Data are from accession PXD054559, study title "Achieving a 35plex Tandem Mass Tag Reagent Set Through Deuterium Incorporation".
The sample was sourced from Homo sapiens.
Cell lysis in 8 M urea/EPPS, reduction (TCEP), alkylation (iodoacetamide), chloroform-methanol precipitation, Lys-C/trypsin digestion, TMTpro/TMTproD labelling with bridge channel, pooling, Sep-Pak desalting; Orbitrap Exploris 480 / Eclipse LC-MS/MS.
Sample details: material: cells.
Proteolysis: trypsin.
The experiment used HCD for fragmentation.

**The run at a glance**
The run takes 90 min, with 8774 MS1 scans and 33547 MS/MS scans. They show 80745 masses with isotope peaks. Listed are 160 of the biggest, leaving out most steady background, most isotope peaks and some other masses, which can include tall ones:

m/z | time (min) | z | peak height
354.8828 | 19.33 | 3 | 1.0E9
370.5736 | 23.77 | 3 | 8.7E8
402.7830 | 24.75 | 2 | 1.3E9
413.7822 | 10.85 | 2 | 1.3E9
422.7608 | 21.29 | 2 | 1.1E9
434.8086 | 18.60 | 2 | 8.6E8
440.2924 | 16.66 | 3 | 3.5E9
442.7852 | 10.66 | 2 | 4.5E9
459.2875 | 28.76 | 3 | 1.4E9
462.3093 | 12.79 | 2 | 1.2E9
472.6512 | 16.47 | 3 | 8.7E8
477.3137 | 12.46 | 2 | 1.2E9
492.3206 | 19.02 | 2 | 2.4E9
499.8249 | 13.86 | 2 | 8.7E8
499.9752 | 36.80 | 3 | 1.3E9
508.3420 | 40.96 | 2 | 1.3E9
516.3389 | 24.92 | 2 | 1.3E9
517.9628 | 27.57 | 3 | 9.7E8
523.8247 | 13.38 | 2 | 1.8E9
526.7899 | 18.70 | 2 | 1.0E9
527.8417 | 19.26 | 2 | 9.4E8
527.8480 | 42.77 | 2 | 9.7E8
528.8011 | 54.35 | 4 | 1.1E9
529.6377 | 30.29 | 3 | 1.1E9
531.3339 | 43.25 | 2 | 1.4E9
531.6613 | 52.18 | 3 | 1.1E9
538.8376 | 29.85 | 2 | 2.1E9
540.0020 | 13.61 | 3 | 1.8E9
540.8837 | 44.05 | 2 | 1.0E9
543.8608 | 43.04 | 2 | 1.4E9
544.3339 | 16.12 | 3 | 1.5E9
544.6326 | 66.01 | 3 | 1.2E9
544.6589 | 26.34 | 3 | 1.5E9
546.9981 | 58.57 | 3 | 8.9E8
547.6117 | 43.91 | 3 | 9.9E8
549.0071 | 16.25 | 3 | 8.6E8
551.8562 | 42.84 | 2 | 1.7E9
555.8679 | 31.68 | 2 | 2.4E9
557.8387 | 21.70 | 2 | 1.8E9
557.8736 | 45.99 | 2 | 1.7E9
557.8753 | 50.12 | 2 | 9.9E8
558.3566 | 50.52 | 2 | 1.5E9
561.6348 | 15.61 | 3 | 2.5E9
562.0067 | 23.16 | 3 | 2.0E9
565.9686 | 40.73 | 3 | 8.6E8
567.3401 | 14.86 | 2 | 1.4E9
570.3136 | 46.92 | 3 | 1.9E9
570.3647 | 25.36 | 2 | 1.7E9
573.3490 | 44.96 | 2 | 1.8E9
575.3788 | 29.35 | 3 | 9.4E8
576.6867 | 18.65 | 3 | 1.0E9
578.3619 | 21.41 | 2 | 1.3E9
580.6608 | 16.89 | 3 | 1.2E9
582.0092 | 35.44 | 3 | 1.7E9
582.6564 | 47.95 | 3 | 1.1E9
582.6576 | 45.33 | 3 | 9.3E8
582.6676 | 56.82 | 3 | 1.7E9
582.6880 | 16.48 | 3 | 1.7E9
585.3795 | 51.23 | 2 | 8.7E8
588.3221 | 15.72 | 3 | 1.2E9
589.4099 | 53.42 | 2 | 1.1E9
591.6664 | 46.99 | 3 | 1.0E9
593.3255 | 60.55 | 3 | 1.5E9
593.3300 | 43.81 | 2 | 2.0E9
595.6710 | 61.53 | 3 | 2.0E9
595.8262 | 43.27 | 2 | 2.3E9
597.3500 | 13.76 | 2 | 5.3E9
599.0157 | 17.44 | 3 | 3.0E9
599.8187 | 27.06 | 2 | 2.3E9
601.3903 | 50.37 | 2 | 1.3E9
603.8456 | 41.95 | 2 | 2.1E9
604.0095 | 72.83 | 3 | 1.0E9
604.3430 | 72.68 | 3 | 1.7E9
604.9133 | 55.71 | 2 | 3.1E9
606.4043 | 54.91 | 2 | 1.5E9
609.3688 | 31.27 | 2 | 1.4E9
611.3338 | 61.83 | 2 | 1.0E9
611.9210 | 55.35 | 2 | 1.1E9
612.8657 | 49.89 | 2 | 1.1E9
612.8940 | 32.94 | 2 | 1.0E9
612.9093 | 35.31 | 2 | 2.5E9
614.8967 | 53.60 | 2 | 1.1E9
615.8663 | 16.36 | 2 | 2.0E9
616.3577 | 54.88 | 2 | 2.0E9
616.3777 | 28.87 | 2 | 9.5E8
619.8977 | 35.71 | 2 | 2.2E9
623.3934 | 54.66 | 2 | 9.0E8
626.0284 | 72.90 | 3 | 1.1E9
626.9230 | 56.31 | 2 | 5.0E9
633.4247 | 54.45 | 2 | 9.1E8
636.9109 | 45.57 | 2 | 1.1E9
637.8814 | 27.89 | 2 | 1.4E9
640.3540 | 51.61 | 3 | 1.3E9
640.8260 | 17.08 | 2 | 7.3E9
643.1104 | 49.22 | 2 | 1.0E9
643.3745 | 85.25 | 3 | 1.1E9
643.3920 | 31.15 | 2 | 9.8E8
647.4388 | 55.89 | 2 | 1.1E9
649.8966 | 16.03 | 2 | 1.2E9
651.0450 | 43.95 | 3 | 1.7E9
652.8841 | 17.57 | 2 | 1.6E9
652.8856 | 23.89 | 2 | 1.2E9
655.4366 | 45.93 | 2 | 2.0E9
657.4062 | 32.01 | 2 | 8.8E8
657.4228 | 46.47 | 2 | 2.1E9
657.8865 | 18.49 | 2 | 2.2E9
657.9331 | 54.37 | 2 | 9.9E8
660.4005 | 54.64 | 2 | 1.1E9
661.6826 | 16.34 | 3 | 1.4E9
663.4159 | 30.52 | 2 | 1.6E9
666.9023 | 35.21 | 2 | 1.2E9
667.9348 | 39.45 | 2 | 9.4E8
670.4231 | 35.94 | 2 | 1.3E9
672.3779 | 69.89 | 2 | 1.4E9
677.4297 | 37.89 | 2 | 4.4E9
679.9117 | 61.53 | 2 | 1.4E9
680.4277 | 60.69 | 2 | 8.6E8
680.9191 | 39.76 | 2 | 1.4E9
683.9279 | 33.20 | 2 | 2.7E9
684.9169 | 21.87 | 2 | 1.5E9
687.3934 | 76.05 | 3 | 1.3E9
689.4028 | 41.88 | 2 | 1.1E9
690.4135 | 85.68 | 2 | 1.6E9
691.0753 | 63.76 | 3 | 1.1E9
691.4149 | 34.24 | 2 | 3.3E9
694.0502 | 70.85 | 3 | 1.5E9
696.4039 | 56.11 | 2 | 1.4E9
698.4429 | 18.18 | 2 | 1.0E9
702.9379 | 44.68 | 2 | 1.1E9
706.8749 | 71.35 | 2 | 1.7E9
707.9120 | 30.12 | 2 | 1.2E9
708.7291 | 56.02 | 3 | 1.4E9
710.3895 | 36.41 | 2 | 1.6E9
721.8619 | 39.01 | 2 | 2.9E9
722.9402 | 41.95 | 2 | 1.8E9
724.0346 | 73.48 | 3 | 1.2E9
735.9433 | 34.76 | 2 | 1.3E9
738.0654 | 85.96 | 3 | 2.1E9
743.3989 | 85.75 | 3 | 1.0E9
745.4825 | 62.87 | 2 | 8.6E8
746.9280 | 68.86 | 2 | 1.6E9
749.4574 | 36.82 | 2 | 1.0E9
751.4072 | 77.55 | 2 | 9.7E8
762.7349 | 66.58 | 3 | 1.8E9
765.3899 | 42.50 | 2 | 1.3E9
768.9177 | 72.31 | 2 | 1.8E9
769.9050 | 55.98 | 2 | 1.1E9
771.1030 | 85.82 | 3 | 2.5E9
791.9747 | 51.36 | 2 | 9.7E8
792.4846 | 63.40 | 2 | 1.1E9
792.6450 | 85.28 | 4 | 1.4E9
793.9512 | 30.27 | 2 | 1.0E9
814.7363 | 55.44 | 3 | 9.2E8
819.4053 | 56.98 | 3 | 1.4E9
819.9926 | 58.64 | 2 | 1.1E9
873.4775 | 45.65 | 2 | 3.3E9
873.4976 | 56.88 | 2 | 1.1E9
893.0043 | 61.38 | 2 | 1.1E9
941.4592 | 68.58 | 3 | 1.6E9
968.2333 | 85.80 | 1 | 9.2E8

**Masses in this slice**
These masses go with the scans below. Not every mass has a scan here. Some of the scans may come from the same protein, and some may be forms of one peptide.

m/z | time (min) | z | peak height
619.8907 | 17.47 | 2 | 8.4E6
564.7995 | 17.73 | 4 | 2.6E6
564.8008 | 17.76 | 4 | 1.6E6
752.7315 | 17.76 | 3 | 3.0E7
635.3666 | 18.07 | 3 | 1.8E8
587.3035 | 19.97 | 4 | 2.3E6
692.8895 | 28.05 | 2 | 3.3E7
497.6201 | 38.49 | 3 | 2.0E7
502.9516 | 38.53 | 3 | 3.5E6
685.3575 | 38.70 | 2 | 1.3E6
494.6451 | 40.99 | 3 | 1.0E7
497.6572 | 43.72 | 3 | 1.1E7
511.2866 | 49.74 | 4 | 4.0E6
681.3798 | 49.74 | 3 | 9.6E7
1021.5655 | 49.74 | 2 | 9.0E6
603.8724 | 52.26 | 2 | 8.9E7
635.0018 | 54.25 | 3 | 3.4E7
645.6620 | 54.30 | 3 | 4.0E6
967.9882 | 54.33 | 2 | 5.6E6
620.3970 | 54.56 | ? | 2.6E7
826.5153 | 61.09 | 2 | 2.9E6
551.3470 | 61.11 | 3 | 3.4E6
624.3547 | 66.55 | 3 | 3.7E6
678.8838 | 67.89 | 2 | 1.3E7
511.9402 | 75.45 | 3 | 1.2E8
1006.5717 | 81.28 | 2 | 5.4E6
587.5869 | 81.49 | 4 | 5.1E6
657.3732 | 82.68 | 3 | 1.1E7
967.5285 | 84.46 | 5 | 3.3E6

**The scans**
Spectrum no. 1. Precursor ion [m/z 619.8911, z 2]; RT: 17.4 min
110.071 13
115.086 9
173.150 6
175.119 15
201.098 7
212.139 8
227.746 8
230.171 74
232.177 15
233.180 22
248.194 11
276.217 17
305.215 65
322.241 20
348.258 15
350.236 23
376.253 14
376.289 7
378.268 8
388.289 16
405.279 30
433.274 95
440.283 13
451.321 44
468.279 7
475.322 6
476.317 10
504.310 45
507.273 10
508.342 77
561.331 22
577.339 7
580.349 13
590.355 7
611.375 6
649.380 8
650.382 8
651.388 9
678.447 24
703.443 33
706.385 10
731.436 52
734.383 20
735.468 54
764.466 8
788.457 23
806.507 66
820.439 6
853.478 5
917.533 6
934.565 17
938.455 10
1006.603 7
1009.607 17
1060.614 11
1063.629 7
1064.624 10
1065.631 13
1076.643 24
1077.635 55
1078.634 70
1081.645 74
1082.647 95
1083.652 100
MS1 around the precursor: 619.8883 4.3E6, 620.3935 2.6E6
Suggested sequence: [TMTpro]-QAGGIGK[TMTpro]
Probability correct: 95%
Source protein: WASH complex subunit 1 (WASHC1, A8K0Z3) (or a close relative)
Annotated peaks: y1 451.321; y2 508.342; y4 678.447; y5 735.468; y6 806.507; b1 433.274; b2 504.310; b3 561.331; b5 731.436; b6 788.457; a1 405.279; a2 476.317; a5 703.443; parent-NH3^2 611.375; tag ion 305.215

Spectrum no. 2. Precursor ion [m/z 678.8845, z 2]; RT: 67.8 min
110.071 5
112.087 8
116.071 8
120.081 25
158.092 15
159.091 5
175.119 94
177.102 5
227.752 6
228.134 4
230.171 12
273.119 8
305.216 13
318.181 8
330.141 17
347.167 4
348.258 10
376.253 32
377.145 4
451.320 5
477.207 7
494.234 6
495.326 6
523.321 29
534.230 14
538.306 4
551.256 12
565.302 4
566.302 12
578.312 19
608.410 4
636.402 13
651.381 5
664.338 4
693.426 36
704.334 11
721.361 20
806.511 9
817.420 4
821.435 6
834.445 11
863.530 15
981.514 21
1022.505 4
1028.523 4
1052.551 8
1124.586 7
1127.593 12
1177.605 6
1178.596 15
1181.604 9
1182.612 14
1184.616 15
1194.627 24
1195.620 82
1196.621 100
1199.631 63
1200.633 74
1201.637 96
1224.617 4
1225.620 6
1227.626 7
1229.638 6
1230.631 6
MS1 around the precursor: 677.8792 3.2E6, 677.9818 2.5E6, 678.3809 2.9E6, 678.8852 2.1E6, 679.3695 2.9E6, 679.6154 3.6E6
Suggested sequence: [TMTpro]-AFIGIGFGDR
Probability correct: 99%
Source protein: Adaptin ear-binding coat-associated protein 2 (NECAP2, Q9NVZ3)
Annotated peaks: y1 175.119; y3 347.167; y4 494.234; y5 551.256; y6 664.338; y7 721.361; y8 834.445; y9 981.514; b1 376.253; b2 523.321; b3 636.402; b4 693.426; b5 806.511; b6 863.530; y1-NH3 158.092; y2-NH3 273.119; y3-NH3 330.141; y4-NH3 477.207; y5-NH3 534.230; y7-NH3 704.334; y8-NH3 817.420; a1 348.258; a2 495.326; a3 608.410; int(GIG) 228.134; int(FIG) 318.181; int(GFGD) 377.145; Imm-R-NH3 112.087; Imm-F 120.081; tag ion 305.216

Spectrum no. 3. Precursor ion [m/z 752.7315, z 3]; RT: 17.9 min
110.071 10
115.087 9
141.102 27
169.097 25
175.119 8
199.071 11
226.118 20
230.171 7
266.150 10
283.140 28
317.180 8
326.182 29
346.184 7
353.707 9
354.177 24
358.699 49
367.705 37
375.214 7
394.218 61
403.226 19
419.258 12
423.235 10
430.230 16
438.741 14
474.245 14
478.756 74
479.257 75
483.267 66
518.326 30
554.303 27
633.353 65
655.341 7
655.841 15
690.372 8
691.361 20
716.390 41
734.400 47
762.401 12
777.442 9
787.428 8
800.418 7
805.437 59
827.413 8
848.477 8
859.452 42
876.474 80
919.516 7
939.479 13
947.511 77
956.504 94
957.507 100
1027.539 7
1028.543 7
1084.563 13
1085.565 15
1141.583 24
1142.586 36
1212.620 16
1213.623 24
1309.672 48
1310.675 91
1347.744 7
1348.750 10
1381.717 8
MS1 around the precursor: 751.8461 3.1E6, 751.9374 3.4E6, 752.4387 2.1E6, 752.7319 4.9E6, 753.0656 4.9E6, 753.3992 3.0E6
Suggested sequence: [TMTpro]-GGVDTAAAPAGGAPPAHAPGPGR
Probability correct: 99%
Source protein: EKC/KEOPS complex subunit LAGE3 (LAGE3, Q14657)
Annotated peaks: y1 175.119; y5 483.267; y6 554.303; y7 691.361; y7^2 346.184; y8 762.401; y9 859.452; y9^2 430.230; y10 956.504; y10^2 478.756; y11 1027.539; y12 1084.563; y13 1141.583; y14 1212.620; y15 1309.672; y15^2 655.341; b2 419.258; b3 518.326; b4 633.353; b5 734.400; b6 805.437; b7 876.474; b8 947.511; y10-NH3 939.479; b5-H2O 716.390; b6-H2O 787.428; a6 777.442; a7 848.477; a8 919.516; int(AP-CO) 141.102; int(AP) 169.097; int(PAG) 226.118; int(APP) 266.150; int(PAGG) 283.140; int(PAGGA) 354.177; int(PPAHA) 474.245; Imm-H 110.071; y10^2 M+1 479.257; y10 M+1 957.507; y11 M+1 1028.543; y12 M+1 1085.565; y14 M+1 1213.623

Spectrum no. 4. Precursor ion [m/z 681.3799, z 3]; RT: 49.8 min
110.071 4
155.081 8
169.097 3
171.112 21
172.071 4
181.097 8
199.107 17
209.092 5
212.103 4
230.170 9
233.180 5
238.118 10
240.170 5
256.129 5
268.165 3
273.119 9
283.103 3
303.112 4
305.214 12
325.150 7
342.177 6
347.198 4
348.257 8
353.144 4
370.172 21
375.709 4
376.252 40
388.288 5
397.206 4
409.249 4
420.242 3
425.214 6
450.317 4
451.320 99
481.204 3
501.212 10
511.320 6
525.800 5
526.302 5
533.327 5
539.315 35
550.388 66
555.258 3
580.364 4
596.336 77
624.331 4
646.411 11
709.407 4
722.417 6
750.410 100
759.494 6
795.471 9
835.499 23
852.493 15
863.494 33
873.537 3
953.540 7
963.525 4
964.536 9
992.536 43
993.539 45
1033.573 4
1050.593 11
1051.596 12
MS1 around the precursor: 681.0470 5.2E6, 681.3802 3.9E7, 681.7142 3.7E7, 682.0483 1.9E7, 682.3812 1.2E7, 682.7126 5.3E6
Suggested sequence: [TMTpro]-AYGPGIEPTGNMVK[TMTpro]
Probability correct: 99%
Source protein: Filamin-A (FLNA, P21333)
Annotated peaks: y1 451.320; y2 550.388; y4 795.471; y5 852.493; y6 953.540; y7 1050.593; y7^2 525.800; b1 376.252; b2 539.315; b3 596.336; b5 750.410; b6 863.494; b7 992.536; y7-NH3 1033.573; a1 348.257; a2 511.320; a5 722.417; a6 835.499; a7 964.536; int(GP) 155.081; int(GI) 171.112; int(GN) 172.071; int(PT-H2O) 181.097; int(PT) 199.107; int(GPG) 212.103; int(PTG-H2O) 238.118; int(PTG) 256.129; int(PGI) 268.165; int(TGN) 273.119; int(GNM) 303.112; int(PTGN) 370.172; int(PGIE) 397.206; int(PTGNM) 501.212; tag ion 305.214; y7^2 M+1 526.302; b7 M+1 993.539; y7 M+1 1051.596

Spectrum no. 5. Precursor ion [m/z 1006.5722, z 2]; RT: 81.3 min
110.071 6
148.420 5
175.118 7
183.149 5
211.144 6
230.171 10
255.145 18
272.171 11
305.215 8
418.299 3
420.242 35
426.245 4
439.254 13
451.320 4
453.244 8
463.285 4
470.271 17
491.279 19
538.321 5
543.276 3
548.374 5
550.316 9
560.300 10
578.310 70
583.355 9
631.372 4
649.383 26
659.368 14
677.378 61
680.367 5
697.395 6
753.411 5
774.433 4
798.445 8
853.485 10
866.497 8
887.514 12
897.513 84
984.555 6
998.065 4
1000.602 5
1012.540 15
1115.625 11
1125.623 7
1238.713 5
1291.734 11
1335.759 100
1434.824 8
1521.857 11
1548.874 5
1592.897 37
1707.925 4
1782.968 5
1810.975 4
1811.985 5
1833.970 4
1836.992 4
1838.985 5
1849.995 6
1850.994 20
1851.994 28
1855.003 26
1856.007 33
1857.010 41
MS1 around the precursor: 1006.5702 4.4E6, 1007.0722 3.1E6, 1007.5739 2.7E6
Suggested sequence: [TMTpro]-DASVPLIDVTNLPTPR
Probability correct: 99%
Source protein: Exocyst complex component 4 (EXOC4, Q96A65)
Annotated peaks: y1 175.118; y2 272.171; y4 470.271; y5 583.355; y6 697.395; y7 798.445; y8 897.513; y9 1012.540; y10 1125.623; y11 1238.713; y12 1335.759; y13 1434.824; y14 1521.857; y15 1592.897; b1 420.242; b2 491.279; b3 578.310; b4 677.378; b5 774.433; b6 887.514; b7 1000.602; b8 1115.625; y2-NH3 255.145; y4-NH3 453.244; y6-NH3 680.367; b3-H2O 560.300; b4-H2O 659.368; a2 463.285; a3 550.316; a4 649.383; parent-NH3^2 998.065; int(PL-CO) 183.149; int(PL) 211.144; int(PLID) 439.254; int(PLIDV) 538.321; tag ion 305.215

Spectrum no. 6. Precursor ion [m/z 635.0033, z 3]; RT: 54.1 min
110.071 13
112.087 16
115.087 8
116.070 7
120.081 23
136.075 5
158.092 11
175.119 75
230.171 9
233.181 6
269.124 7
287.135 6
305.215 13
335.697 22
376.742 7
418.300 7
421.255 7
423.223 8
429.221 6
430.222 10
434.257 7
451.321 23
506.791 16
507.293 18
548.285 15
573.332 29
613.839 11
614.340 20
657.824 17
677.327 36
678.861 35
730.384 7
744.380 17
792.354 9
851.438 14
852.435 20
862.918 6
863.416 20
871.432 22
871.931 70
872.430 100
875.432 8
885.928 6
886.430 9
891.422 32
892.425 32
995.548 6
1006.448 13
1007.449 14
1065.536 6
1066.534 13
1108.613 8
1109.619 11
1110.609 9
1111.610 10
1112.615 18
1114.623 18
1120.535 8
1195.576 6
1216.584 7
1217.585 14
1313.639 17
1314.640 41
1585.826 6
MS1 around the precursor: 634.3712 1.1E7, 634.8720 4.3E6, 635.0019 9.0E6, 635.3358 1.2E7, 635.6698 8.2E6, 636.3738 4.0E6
Suggested sequence: [TMTpro]-ERPPLDVDEMLER
Probability correct: 99%
Source protein: NACHT, LRR and PYD domains-containing protein 2 (NLRP2, Q9NX02)
Annotated peaks: y1 175.119; y4 548.285; y5 677.327; y6 792.354; y7 891.422; y8 1006.448; y10 1216.584; y11 1313.639; b1 434.257; b6^2 506.791; b8^2 613.839; y1-NH3 158.092; y2-NH3 287.135; b2-NH3 573.332; b3-NH3^2 335.697; b6-NH3 995.548; int(PPLD) 423.223; Imm-R-NH3 112.087; tag ion 305.215; b6^2 M+1 507.293; y7 M+1 892.425; y8 M+1 1007.449

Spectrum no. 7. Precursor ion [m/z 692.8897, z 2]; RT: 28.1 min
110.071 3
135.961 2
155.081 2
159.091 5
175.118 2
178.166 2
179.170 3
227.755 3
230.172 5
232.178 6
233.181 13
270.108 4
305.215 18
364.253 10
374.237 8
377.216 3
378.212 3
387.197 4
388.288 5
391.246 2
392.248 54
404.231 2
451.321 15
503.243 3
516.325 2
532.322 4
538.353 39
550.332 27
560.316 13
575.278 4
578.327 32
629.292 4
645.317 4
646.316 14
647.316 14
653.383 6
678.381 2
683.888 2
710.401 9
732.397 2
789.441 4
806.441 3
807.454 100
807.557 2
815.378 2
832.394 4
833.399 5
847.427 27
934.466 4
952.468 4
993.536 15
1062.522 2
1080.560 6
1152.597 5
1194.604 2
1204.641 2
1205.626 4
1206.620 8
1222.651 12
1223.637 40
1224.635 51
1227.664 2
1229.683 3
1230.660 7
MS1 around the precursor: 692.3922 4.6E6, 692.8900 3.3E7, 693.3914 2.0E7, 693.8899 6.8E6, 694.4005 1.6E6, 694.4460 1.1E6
Suggested sequence: [TMTpro]-SWPGDSK[TMTpro]
Probability correct: 99%
Source protein: NACHT, LRR and PYD domains-containing protein 2 (NLRP2, Q9NX02)
Annotated peaks: y1 451.321; y2 538.353; y3 653.383; y4 710.401; y5 807.454; y5^2 404.231; y6 993.536; b1 392.248; b2 578.327; b4 732.397; b5 847.427; b6 934.466; y5-H2O 789.441; b2-H2O 560.316; a1 364.253; a2 550.332; parent-H2O^2 683.888; int(PG) 155.081; int(PGD) 270.108; Imm-W 159.091; tag ion 305.215

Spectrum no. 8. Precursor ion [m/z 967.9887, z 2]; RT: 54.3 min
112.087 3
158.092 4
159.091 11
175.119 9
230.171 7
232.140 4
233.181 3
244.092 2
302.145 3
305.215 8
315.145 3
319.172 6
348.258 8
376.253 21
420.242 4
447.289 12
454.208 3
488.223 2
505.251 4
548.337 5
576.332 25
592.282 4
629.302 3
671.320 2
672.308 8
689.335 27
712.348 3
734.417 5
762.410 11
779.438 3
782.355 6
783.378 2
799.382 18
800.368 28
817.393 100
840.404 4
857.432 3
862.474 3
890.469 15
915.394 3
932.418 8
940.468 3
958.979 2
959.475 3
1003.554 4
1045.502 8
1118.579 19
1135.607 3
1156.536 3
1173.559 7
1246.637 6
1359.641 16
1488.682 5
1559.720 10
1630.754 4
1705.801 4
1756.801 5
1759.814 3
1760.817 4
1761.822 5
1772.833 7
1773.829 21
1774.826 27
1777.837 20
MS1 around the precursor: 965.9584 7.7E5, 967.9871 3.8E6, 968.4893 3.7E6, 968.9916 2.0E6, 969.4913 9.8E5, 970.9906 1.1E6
Suggested sequence: [TMTpro]-AAEWQLDQPSWSGR
Probability correct: 99%
Source protein: Adaptin ear-binding coat-associated protein 2 (NECAP2, Q9NVZ3)
Annotated peaks: y1 175.119; y2 232.140; y3 319.172; y4 505.251; y5 592.282; y6 689.335; y7 817.393; y8 932.418; y9 1045.502; y10 1173.559; y11 1359.641; y12 1488.682; y13 1559.720; b1 376.253; b2 447.289; b3 576.332; b4 762.410; b5 890.469; b6 1003.554; b7 1118.579; b8 1246.637; y1-NH3 158.092; y3-NH3 302.145; y4-NH3 488.223; y6-H2O 671.320; y6-NH3 672.308; y7-H2O 799.382; y7-NH3 800.368; y8-NH3 915.394; y10-NH3 1156.536; a1 348.258; a3 548.337; a4 734.417; a5 862.474; parent-H2O^2 958.979; parent-NH3^2 959.475; int(DQ) 244.092; int(WQ) 315.145; Imm-R-NH3 112.087; Imm-W 159.091; tag ion 305.215

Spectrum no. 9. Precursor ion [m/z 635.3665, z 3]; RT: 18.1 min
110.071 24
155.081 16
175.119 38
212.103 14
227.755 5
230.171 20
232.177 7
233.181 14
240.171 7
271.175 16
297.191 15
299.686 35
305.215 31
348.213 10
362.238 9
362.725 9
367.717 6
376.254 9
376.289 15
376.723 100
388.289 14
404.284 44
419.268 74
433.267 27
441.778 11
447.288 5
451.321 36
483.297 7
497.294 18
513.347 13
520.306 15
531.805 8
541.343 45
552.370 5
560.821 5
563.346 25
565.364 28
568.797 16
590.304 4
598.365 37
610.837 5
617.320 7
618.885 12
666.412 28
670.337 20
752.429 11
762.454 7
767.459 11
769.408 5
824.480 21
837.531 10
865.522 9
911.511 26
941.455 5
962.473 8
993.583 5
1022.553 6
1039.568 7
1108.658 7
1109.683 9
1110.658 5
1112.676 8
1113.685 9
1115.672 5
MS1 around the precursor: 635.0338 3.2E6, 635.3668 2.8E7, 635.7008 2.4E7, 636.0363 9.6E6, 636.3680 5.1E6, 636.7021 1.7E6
Suggested sequence: [TMTpro]-VHGPGIQSGTTNK[TMTpro]
Probability correct: 99%
Source protein: Filamin-A (FLNA, P21333)
Annotated peaks: y1 451.321; y2 565.364; y3 666.412; y4 767.459; y5 824.480; y6 911.511; y7 1039.568; b1 404.284; b2 541.343; b2^2 271.175; b3 598.365; b3^2 299.686; b4^2 348.213; b5^2 376.723; b6 865.522; b6^2 433.267; b7 993.583; b7^2 497.294; y7-NH3 1022.553; b5-H2O^2 367.717; b8-H2O^2 531.805; b10-H2O^2 610.837; a1 376.289; a2 513.347; a6 837.531; int(GP) 155.081; int(GPG) 212.103; Imm-H 110.071; tag ion 305.215

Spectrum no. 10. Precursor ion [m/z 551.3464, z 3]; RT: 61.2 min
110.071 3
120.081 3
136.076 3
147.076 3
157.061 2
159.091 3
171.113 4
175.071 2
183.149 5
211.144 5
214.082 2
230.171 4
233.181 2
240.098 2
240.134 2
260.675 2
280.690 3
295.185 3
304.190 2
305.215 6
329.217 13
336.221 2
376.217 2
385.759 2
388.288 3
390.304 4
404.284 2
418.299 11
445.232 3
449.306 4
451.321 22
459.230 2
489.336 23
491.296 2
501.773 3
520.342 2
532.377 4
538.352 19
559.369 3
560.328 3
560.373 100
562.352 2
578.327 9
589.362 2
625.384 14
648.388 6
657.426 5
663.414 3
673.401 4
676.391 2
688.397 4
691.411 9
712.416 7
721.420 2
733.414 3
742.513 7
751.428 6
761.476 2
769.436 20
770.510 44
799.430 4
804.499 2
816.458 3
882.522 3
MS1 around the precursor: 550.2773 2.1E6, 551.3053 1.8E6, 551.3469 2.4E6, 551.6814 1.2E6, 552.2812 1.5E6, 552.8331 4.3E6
Suggested sequence: [TMTpro]-LAAPLLGSSSK[TMTpro]
Probability correct: 99%
Source protein: Ubiquitin carboxyl-terminal hydrolase 20 (USP20, Q9Y2K6)
Annotated peaks: y1 451.321; y2 538.352; y3 625.384; y4 712.416; y5 769.436; y6 882.522; b1 418.299; b2 489.336; b3 560.373; b4 657.426; b5 770.510; y2-H2O 520.342; y2-H2O^2 260.675; y3-H2O^2 304.190; y5-H2O 751.428; y5-H2O^2 376.217; a1 390.304; a3 532.377; a5 742.513; int(SS-CO) 147.076; int(SS-H2O) 157.061; int(LG) 171.113; int(SS) 175.071; int(PL-CO) 183.149; int(PL) 211.144; int(AAP) 240.134; tag ion 305.215

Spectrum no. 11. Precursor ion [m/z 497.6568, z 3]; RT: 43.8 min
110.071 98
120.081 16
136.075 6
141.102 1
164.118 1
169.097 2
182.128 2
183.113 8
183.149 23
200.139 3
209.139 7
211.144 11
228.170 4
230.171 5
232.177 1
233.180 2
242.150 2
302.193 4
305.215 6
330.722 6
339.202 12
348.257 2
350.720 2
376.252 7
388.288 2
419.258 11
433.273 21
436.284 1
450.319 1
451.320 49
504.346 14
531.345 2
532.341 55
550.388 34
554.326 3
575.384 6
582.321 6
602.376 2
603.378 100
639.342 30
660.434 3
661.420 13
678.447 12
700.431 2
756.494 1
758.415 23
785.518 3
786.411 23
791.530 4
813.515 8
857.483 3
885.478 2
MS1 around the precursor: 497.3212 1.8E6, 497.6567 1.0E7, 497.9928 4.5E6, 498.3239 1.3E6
Suggested sequence: [TMTpro]-AGVAPLQVK[TMTpro]
Probability correct: 99%
Source protein: Filamin-A (FLNA, P21333)
Annotated peaks: y1 451.320; y2 550.388; y3 678.447; y4 791.530; b1 376.252; b2 433.273; b3 532.341; b4 603.378; b5 700.431; b6 813.515; y3-H2O 660.434; y3-NH3 661.420; y5-NH3^2 436.284; a1 348.257; a3 504.346; a4 575.384; a6 785.518; int(AP-CO) 141.102; int(AP) 169.097; int(PL-CO) 183.149; int(PL) 211.144; int(LQ) 242.150; int(PLQ) 339.202; tag ion 305.215

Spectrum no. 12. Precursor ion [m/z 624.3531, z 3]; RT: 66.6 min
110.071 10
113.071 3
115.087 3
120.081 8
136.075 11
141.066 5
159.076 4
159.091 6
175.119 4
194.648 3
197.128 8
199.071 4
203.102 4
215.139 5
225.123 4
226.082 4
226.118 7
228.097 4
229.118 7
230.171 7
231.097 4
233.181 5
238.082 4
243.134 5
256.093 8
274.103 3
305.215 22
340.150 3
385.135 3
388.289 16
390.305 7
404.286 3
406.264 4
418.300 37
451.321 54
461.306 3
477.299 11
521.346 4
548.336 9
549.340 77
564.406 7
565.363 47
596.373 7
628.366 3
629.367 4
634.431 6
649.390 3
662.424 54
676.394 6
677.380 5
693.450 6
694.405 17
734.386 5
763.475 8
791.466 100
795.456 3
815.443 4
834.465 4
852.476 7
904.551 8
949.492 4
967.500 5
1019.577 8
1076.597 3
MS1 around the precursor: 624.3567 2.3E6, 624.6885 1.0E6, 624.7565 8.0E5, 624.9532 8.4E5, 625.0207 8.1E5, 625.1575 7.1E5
Suggested sequence: [TMTpro]-LMLELDGTENK[TMTpro]
Probability correct: 99%
Source protein: Gamma-enolase (ENO2, P09104)
Annotated peaks: y1 451.321; y2 565.363; y3 694.405; y4 795.456; y5 852.476; y6 967.500; b1 418.300; b2 549.340; b3 662.424; b4 791.466; b5 904.551; b6 1019.577; b7 1076.597; y2-NH3 548.336; y3-H2O 676.394; y3-NH3 677.380; y5-H2O 834.465; y6-H2O 949.492; a1 390.305; a2 521.346; a3 634.431; a4 763.475; int(GT-H2O) 141.066; int(GT) 159.076; int(TE-CO) 203.102; int(LE-CO) 215.139; int(LE-H2O) 225.123; int(LD) 229.118; int(TE) 231.097; int(LE) 243.134; int(DGT-H2O) 256.093; int(DGT) 274.103; tag ion 305.215

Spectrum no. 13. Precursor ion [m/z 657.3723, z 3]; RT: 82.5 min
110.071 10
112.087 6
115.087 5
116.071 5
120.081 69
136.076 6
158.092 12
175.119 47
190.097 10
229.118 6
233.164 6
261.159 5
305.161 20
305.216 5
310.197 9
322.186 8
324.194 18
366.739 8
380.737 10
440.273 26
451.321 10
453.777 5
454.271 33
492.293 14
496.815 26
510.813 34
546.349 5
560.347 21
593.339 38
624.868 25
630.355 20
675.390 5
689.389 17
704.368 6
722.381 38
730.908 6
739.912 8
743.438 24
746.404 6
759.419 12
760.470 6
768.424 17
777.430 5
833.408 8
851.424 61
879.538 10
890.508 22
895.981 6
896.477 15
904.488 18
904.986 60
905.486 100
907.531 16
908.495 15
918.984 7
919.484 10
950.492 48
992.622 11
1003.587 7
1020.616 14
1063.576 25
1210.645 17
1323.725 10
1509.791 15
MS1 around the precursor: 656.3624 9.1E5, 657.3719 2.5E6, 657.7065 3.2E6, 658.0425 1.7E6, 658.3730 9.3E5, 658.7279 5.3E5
Suggested sequence: [TMTpro]-RGELFLVEETGLFR
Probability correct: 99%
Source protein: Rho guanine nucleotide exchange factor 16 (ARHGEF16, Q5VV41)
Annotated peaks: y1 175.119; y2 322.186; y4 492.293; y5 593.339; y6 722.381; y7 851.424; y8 950.492; y9 1063.576; y10 1210.645; y11 1323.725; y13 1509.791; b3^2 324.194; b4 760.470; b4^2 380.737; b5 907.531; b5^2 454.271; b6 1020.616; b6^2 510.813; b7^2 560.347; b8^2 624.868; b9^2 689.389; b10^2 739.912; b11^2 768.424; y1-NH3 158.092; y2-NH3 305.161; y6-H2O 704.368; y7-H2O 833.408; y13-H2O^2 746.404; b3-NH3 630.355; b4-NH3 743.438; b5-NH3 890.508; b6-NH3 1003.587; b10-H2O^2 730.908; b11-H2O^2 759.419; a5 879.538; a6 992.622; int(VE) 229.118; int(LF-CO) 233.164; int(LF) 261.159; Imm-R-NH3 112.087; Imm-F 120.081; tag ion 305.216

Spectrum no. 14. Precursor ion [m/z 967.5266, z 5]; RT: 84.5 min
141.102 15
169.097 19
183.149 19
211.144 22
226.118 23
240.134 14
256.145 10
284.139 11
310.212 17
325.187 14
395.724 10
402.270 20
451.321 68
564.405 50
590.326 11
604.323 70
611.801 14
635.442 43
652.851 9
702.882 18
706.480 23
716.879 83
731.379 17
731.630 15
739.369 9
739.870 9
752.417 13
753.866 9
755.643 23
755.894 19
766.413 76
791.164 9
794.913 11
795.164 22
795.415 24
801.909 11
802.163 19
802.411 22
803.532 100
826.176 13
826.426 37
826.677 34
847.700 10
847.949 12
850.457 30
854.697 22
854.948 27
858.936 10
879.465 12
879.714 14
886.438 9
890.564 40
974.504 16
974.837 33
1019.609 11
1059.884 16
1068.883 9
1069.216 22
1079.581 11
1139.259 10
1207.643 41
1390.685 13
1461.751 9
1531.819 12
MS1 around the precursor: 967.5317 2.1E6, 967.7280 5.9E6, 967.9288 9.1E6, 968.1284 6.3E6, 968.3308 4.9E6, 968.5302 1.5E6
Suggested sequence: [TMTpro]-VRDDAAFQPQVPAPPQPRPPGHEEPWPIVLSTESPAALK[TMTpro]
Probability correct: 90%
Source protein: Rho guanine nucleotide exchange factor 16 (ARHGEF16, Q5VV41)
Annotated peaks: y1 451.321; y2 564.405; y3 635.442; y4 706.480; y5 803.532; y5^2 402.270; y6 890.564; y7 1019.609; b4^2 395.724; b7 1079.581; b8 1207.643; b8^2 604.323; b9^2 652.851; b10^2 716.879; b11 1531.819; b11^2 766.413; b13^2 850.457; b24^3 974.504; b26^3 1068.883; int(PA-CO) 141.102; int(PA) 169.097; int(PI-CO) 183.149; int(PI) 211.144; int(QP) 226.118; int(PAA) 240.134; int(PW-CO) 256.145; int(PW) 284.139; int(PIV) 310.212; int(PQV) 325.187; int(PQVPAP) 590.326; b24^3 M+1 974.837; b26^3 M+1 1069.216

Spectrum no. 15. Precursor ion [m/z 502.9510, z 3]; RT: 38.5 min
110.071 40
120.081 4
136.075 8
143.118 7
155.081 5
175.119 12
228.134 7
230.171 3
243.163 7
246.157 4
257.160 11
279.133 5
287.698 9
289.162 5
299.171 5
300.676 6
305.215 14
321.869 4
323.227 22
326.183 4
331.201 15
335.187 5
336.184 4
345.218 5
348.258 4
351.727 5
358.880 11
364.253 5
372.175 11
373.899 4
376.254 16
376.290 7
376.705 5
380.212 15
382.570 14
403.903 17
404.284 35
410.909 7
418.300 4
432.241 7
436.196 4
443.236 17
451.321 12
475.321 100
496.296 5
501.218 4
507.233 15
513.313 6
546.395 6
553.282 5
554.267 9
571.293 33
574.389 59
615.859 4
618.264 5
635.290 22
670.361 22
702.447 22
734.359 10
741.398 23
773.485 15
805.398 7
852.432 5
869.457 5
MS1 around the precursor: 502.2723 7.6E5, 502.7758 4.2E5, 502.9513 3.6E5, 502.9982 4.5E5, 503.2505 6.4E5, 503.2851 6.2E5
Suggested sequence: [TMTpro]-VAVQAVQAM[Oxidation]NR
Probability correct: 99%
Source protein: Guanylate kinase (GUK1, Q16774)
Annotated peaks: y1 175.119; y2 289.162; y3 436.196; y4 507.233; y5 635.290; y6 734.359; y7 805.398; b1 404.284; b2 475.321; b3 574.389; b4 702.447; b5 773.485; y4-CH4SO 443.236; y5-CH4SO 571.293; y5-NH3 618.264; y6-CH4SO 670.361; y7-CH4SO 741.398; y8-CH4SO 869.457; a1 376.290; a3 546.395; int(VQ) 228.134; int(AVQ) 299.171; tag ion 305.215

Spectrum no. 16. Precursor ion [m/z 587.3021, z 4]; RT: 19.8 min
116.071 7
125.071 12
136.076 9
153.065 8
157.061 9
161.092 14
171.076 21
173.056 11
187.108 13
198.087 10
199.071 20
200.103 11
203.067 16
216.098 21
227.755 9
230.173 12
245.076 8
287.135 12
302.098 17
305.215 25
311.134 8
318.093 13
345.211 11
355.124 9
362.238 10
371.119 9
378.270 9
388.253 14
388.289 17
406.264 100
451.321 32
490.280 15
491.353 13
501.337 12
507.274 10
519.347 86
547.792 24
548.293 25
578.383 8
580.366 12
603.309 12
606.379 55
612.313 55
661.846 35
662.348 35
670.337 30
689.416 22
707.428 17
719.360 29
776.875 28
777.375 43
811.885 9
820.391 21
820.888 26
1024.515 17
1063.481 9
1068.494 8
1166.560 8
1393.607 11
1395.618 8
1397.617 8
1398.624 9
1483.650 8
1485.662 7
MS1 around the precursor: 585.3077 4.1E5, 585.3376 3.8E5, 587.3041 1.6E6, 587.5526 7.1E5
Suggested sequence: [TMTpro]-TLSTSDDVEDRENEK[TMTpro]
Probability correct: 99%
Source protein: Exocyst complex component 4 (EXOC4, Q96A65)
Annotated peaks: y1 451.321; y2 580.366; y5^2 490.280; y6^2 547.792; y7^2 612.313; y8^2 661.846; y9^2 719.360; y10^2 776.875; y11^2 820.391; b1 406.264; b2 519.347; b3 606.379; b4 707.428; b7 1024.515; y7-H2O^2 603.309; y11-NH3^2 811.885; b2-H2O 501.337; b4-H2O 689.416; a1 378.270; a2 491.353; a3 578.383; int(SD) 203.067; int(ED) 245.076; int(SDD) 318.093; tag ion 305.215; y6^2 M+1 548.293; y8^2 M+1 662.348; y10^2 M+1 777.375; y11^2 M+1 820.888

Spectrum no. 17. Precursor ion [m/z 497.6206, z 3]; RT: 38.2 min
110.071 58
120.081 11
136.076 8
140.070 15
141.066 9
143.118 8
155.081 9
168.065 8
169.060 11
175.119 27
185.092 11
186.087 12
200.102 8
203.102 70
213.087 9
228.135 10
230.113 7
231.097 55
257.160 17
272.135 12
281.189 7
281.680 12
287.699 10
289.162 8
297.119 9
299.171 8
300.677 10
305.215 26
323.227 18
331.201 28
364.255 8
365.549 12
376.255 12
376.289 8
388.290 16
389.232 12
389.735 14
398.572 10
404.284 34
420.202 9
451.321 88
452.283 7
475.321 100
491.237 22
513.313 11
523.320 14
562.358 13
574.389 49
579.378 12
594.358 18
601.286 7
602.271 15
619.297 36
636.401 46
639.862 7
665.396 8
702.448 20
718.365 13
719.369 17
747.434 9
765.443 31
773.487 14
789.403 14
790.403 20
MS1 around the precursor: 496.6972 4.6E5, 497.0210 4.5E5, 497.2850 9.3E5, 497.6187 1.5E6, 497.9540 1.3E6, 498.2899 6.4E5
Compared with scan 15, the neutral mass is about 15.99 Da lighter. Recurring here: scan 15's b1, b2, b3, b4, b5, y1 and y2. Shifted by that mass: that scan's y3 to 420.202, y4 to 491.237, y5 to 619.297, y6 to 718.365, y7 to 789.403.
Suggested sequence: [TMTpro]-VAVQAVQAMNR
Probability correct: 99%
Source protein: Guanylate kinase (GUK1, Q16774)
Annotated peaks: y1 175.119; y2 289.162; y3 420.202; y4 491.237; y5 619.297; y6 718.365; y7 789.403; b1 404.284; b2 475.321; b3 574.389; b4 702.448; b5 773.487; y2-NH3 272.135; y5-NH3 602.271; a1 376.289; int(AVQ) 299.171; tag ion 305.215

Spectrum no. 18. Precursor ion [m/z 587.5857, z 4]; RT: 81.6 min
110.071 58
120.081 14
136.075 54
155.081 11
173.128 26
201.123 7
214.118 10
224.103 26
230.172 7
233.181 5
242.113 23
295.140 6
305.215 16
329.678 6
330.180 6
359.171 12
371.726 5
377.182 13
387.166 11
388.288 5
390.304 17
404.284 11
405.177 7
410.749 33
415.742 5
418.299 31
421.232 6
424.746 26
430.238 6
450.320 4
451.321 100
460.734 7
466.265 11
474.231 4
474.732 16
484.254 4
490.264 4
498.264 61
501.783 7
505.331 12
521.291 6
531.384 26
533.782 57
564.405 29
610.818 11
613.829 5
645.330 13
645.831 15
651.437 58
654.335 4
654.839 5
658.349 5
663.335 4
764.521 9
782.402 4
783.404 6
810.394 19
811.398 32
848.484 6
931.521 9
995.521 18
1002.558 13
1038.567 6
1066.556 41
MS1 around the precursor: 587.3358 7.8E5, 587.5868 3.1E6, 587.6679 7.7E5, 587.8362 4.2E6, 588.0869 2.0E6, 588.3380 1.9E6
Suggested sequence: [TMTpro]-VTYT[Dehydrated]PM[Oxidation]APGSYLISIK[TMTpro]
Probability correct: 85%
Source protein: Filamin-A (FLNA, P21333)
Annotated peaks: y1 451.321; y2 564.405; y3 651.437; y4 764.521; b1 404.284; b2 505.331; b5 848.484; b6 995.521; b7 1066.556; b6-CH4SO 931.521; b7-CH4SO 1002.558; a7 1038.567; int(PGS-H2O) 224.103; int(PGS) 242.113; int(PGSY) 405.177; Imm-Y 136.075; tag ion 305.215

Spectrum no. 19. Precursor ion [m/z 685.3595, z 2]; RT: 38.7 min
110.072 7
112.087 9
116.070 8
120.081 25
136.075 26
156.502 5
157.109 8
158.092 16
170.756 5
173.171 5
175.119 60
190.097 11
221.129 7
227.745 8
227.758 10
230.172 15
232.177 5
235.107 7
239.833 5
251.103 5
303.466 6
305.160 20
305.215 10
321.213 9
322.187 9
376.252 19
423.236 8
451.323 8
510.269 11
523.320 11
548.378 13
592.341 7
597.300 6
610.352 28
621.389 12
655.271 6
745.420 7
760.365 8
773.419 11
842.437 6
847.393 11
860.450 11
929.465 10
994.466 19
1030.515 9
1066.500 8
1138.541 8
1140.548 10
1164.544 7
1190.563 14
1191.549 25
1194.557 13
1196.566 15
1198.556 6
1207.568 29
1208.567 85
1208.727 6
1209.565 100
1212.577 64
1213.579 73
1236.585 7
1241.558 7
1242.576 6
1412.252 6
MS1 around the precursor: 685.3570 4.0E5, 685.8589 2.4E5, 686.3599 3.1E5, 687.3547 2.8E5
Suggested sequence: [TMTpro]-AFSYSSTFR
Probability correct: 99%
Source protein: Zinc finger protein 555 (ZNF555, Q8NEP9)
Annotated peaks: y1 175.119; y2 322.187; y3 423.236; y4 510.269; y5 597.300; y6 760.365; y7 847.393; y8 994.466; b1 376.252; b2 523.320; b3 610.352; b4 773.419; b5 860.450; y1-H2O 157.109; y1-NH3 158.092; y2-NH3 305.160; b3-H2O 592.341; b5-H2O 842.437; b6-H2O 929.465; b7-H2O 1030.515; a4 745.420; Imm-R-NH3 112.087; Imm-F 120.081; Imm-Y 136.075; tag ion 305.215

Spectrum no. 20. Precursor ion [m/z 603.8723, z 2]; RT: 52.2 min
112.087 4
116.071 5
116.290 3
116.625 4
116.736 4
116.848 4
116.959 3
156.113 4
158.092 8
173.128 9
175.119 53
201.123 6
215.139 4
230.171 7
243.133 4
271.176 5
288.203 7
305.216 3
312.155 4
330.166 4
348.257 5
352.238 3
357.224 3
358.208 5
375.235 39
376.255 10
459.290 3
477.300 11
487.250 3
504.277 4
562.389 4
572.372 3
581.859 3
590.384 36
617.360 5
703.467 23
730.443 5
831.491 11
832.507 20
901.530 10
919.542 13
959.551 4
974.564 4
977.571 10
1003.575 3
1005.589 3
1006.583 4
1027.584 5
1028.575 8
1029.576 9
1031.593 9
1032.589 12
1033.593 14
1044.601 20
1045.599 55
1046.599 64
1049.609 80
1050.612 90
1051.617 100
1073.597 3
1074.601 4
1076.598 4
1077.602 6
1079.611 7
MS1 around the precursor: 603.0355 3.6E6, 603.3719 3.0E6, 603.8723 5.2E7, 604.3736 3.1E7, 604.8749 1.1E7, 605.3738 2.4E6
Suggested sequence: [TMTpro]-ATLLESIR
Probability correct: 99%
Source protein: WASH complex subunit 1 (WASHC1, A8K0Z3) (or a close relative)
Annotated peaks: y1 175.119; y2 288.203; y3 375.235; y4 504.277; y5 617.360; y6 730.443; y7 831.491; b1 376.255; b2 477.300; b3 590.384; b4 703.467; b5 832.507; b6 919.542; y1-NH3 158.092; y2-NH3 271.176; y3-H2O 357.224; y3-NH3 358.208; y4-NH3 487.250; b2-H2O 459.290; b3-H2O 572.372; b6-H2O 901.530; a1 348.257; a3 562.389; int(LES-H2O) 312.155; int(LES) 330.166; Imm-R-NH3 112.087; tag ion 305.216

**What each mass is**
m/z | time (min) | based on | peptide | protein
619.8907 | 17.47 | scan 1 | [TMTpro]-QAGGIGK[TMTpro] | WASHC1 (or a close relative)
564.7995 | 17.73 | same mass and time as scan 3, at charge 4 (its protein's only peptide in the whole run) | [TMTpro]-GGVDTAAAPAGGAPPAHAPGPGR | LAGE3 (rests on one peptide)
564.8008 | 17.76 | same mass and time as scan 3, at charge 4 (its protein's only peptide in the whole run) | [TMTpro]-GGVDTAAAPAGGAPPAHAPGPGR | LAGE3 (rests on one peptide)
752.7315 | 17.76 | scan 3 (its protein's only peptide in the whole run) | [TMTpro]-GGVDTAAAPAGGAPPAHAPGPGR | LAGE3 (rests on one peptide)
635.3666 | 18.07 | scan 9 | [TMTpro]-VHGPGIQSGTTNK[TMTpro] | FLNA
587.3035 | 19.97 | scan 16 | [TMTpro]-TLSTSDDVEDRENEK[TMTpro] | EXOC4
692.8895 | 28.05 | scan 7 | [TMTpro]-SWPGDSK[TMTpro] | NLRP2
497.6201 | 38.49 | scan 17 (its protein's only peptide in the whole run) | [TMTpro]-VAVQAVQAMNR | GUK1 (rests on one peptide)
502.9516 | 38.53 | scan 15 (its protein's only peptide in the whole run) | [TMTpro]-VAVQAVQAM[Oxidation]NR | GUK1 (rests on one peptide)
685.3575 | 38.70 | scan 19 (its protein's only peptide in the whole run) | [TMTpro]-AFSYSSTFR | ZNF555 (rests on one peptide)
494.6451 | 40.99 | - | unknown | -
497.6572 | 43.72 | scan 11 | [TMTpro]-AGVAPLQVK[TMTpro] | FLNA
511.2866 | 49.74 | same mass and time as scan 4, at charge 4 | [TMTpro]-AYGPGIEPTGNMVK[TMTpro] | FLNA
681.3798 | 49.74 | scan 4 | [TMTpro]-AYGPGIEPTGNMVK[TMTpro] | FLNA
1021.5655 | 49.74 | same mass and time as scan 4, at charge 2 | [TMTpro]-AYGPGIEPTGNMVK[TMTpro] | FLNA
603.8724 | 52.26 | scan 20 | [TMTpro]-ATLLESIR | WASHC1 (or a close relative)
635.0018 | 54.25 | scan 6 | [TMTpro]-ERPPLDVDEMLER | NLRP2
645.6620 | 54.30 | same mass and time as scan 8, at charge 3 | [TMTpro]-AAEWQLDQPSWSGR | NECAP2
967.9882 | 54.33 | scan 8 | [TMTpro]-AAEWQLDQPSWSGR | NECAP2
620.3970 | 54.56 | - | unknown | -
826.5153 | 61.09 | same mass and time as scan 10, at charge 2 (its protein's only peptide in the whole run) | [TMTpro]-LAAPLLGSSSK[TMTpro] | USP20 (rests on one peptide)
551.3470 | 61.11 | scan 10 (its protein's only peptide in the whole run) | [TMTpro]-LAAPLLGSSSK[TMTpro] | USP20 (rests on one peptide)
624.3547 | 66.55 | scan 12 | [TMTpro]-LMLELDGTENK[TMTpro] | ENO2
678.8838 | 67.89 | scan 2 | [TMTpro]-AFIGIGFGDR | NECAP2
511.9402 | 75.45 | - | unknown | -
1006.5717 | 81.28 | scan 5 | [TMTpro]-DASVPLIDVTNLPTPR | EXOC4
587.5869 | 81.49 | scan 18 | [TMTpro]-VTYT[Dehydrated]PM[Oxidation]APGSYLISIK[TMTpro] | FLNA
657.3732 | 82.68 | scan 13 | [TMTpro]-RGELFLVEETGLFR | ARHGEF16
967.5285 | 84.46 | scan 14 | [TMTpro]-VRDDAAFQPQVPAPPQPRPPGHEEPWPIVLSTESPAALK[TMTpro] | ARHGEF16

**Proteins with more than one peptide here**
- Scans 1 and 20: 2 peptides of WASH complex subunit 1 (WASHC1, A8K0Z3). These scans cover residues 363-377 of its 465 residues. Each could also come from a close relative.
- Scans 2 and 8: 2 peptides of Adaptin ear-binding coat-associated protein 2 (NECAP2, Q9NVZ3). These scans cover residues 32-45 and 103-112 of its 263 residues.
- Scans 4, 9, 11 and 18: 4 peptides of Filamin-A (FLNA, P21333). These scans cover residues 286-299, 1360-1372, 1478-1486 and 2485-2500 of its 2647 residues.
- Scans 5 and 16: 2 peptides of Exocyst complex component 4 (EXOC4, Q96A65). These scans cover residues 30-44 and 224-239 of its 974 residues.
- Scans 6 and 7: 2 peptides of NACHT, LRR and PYD domains-containing protein 2 (NLRP2, Q9NX02). These scans cover residues 114-126 and 174-180 of its 1062 residues.
- Scans 13 and 14: 2 peptides of Rho guanine nucleotide exchange factor 16 (ARHGEF16, Q5VV41). These scans cover residues 44-82 and 505-518 of its 709 residues.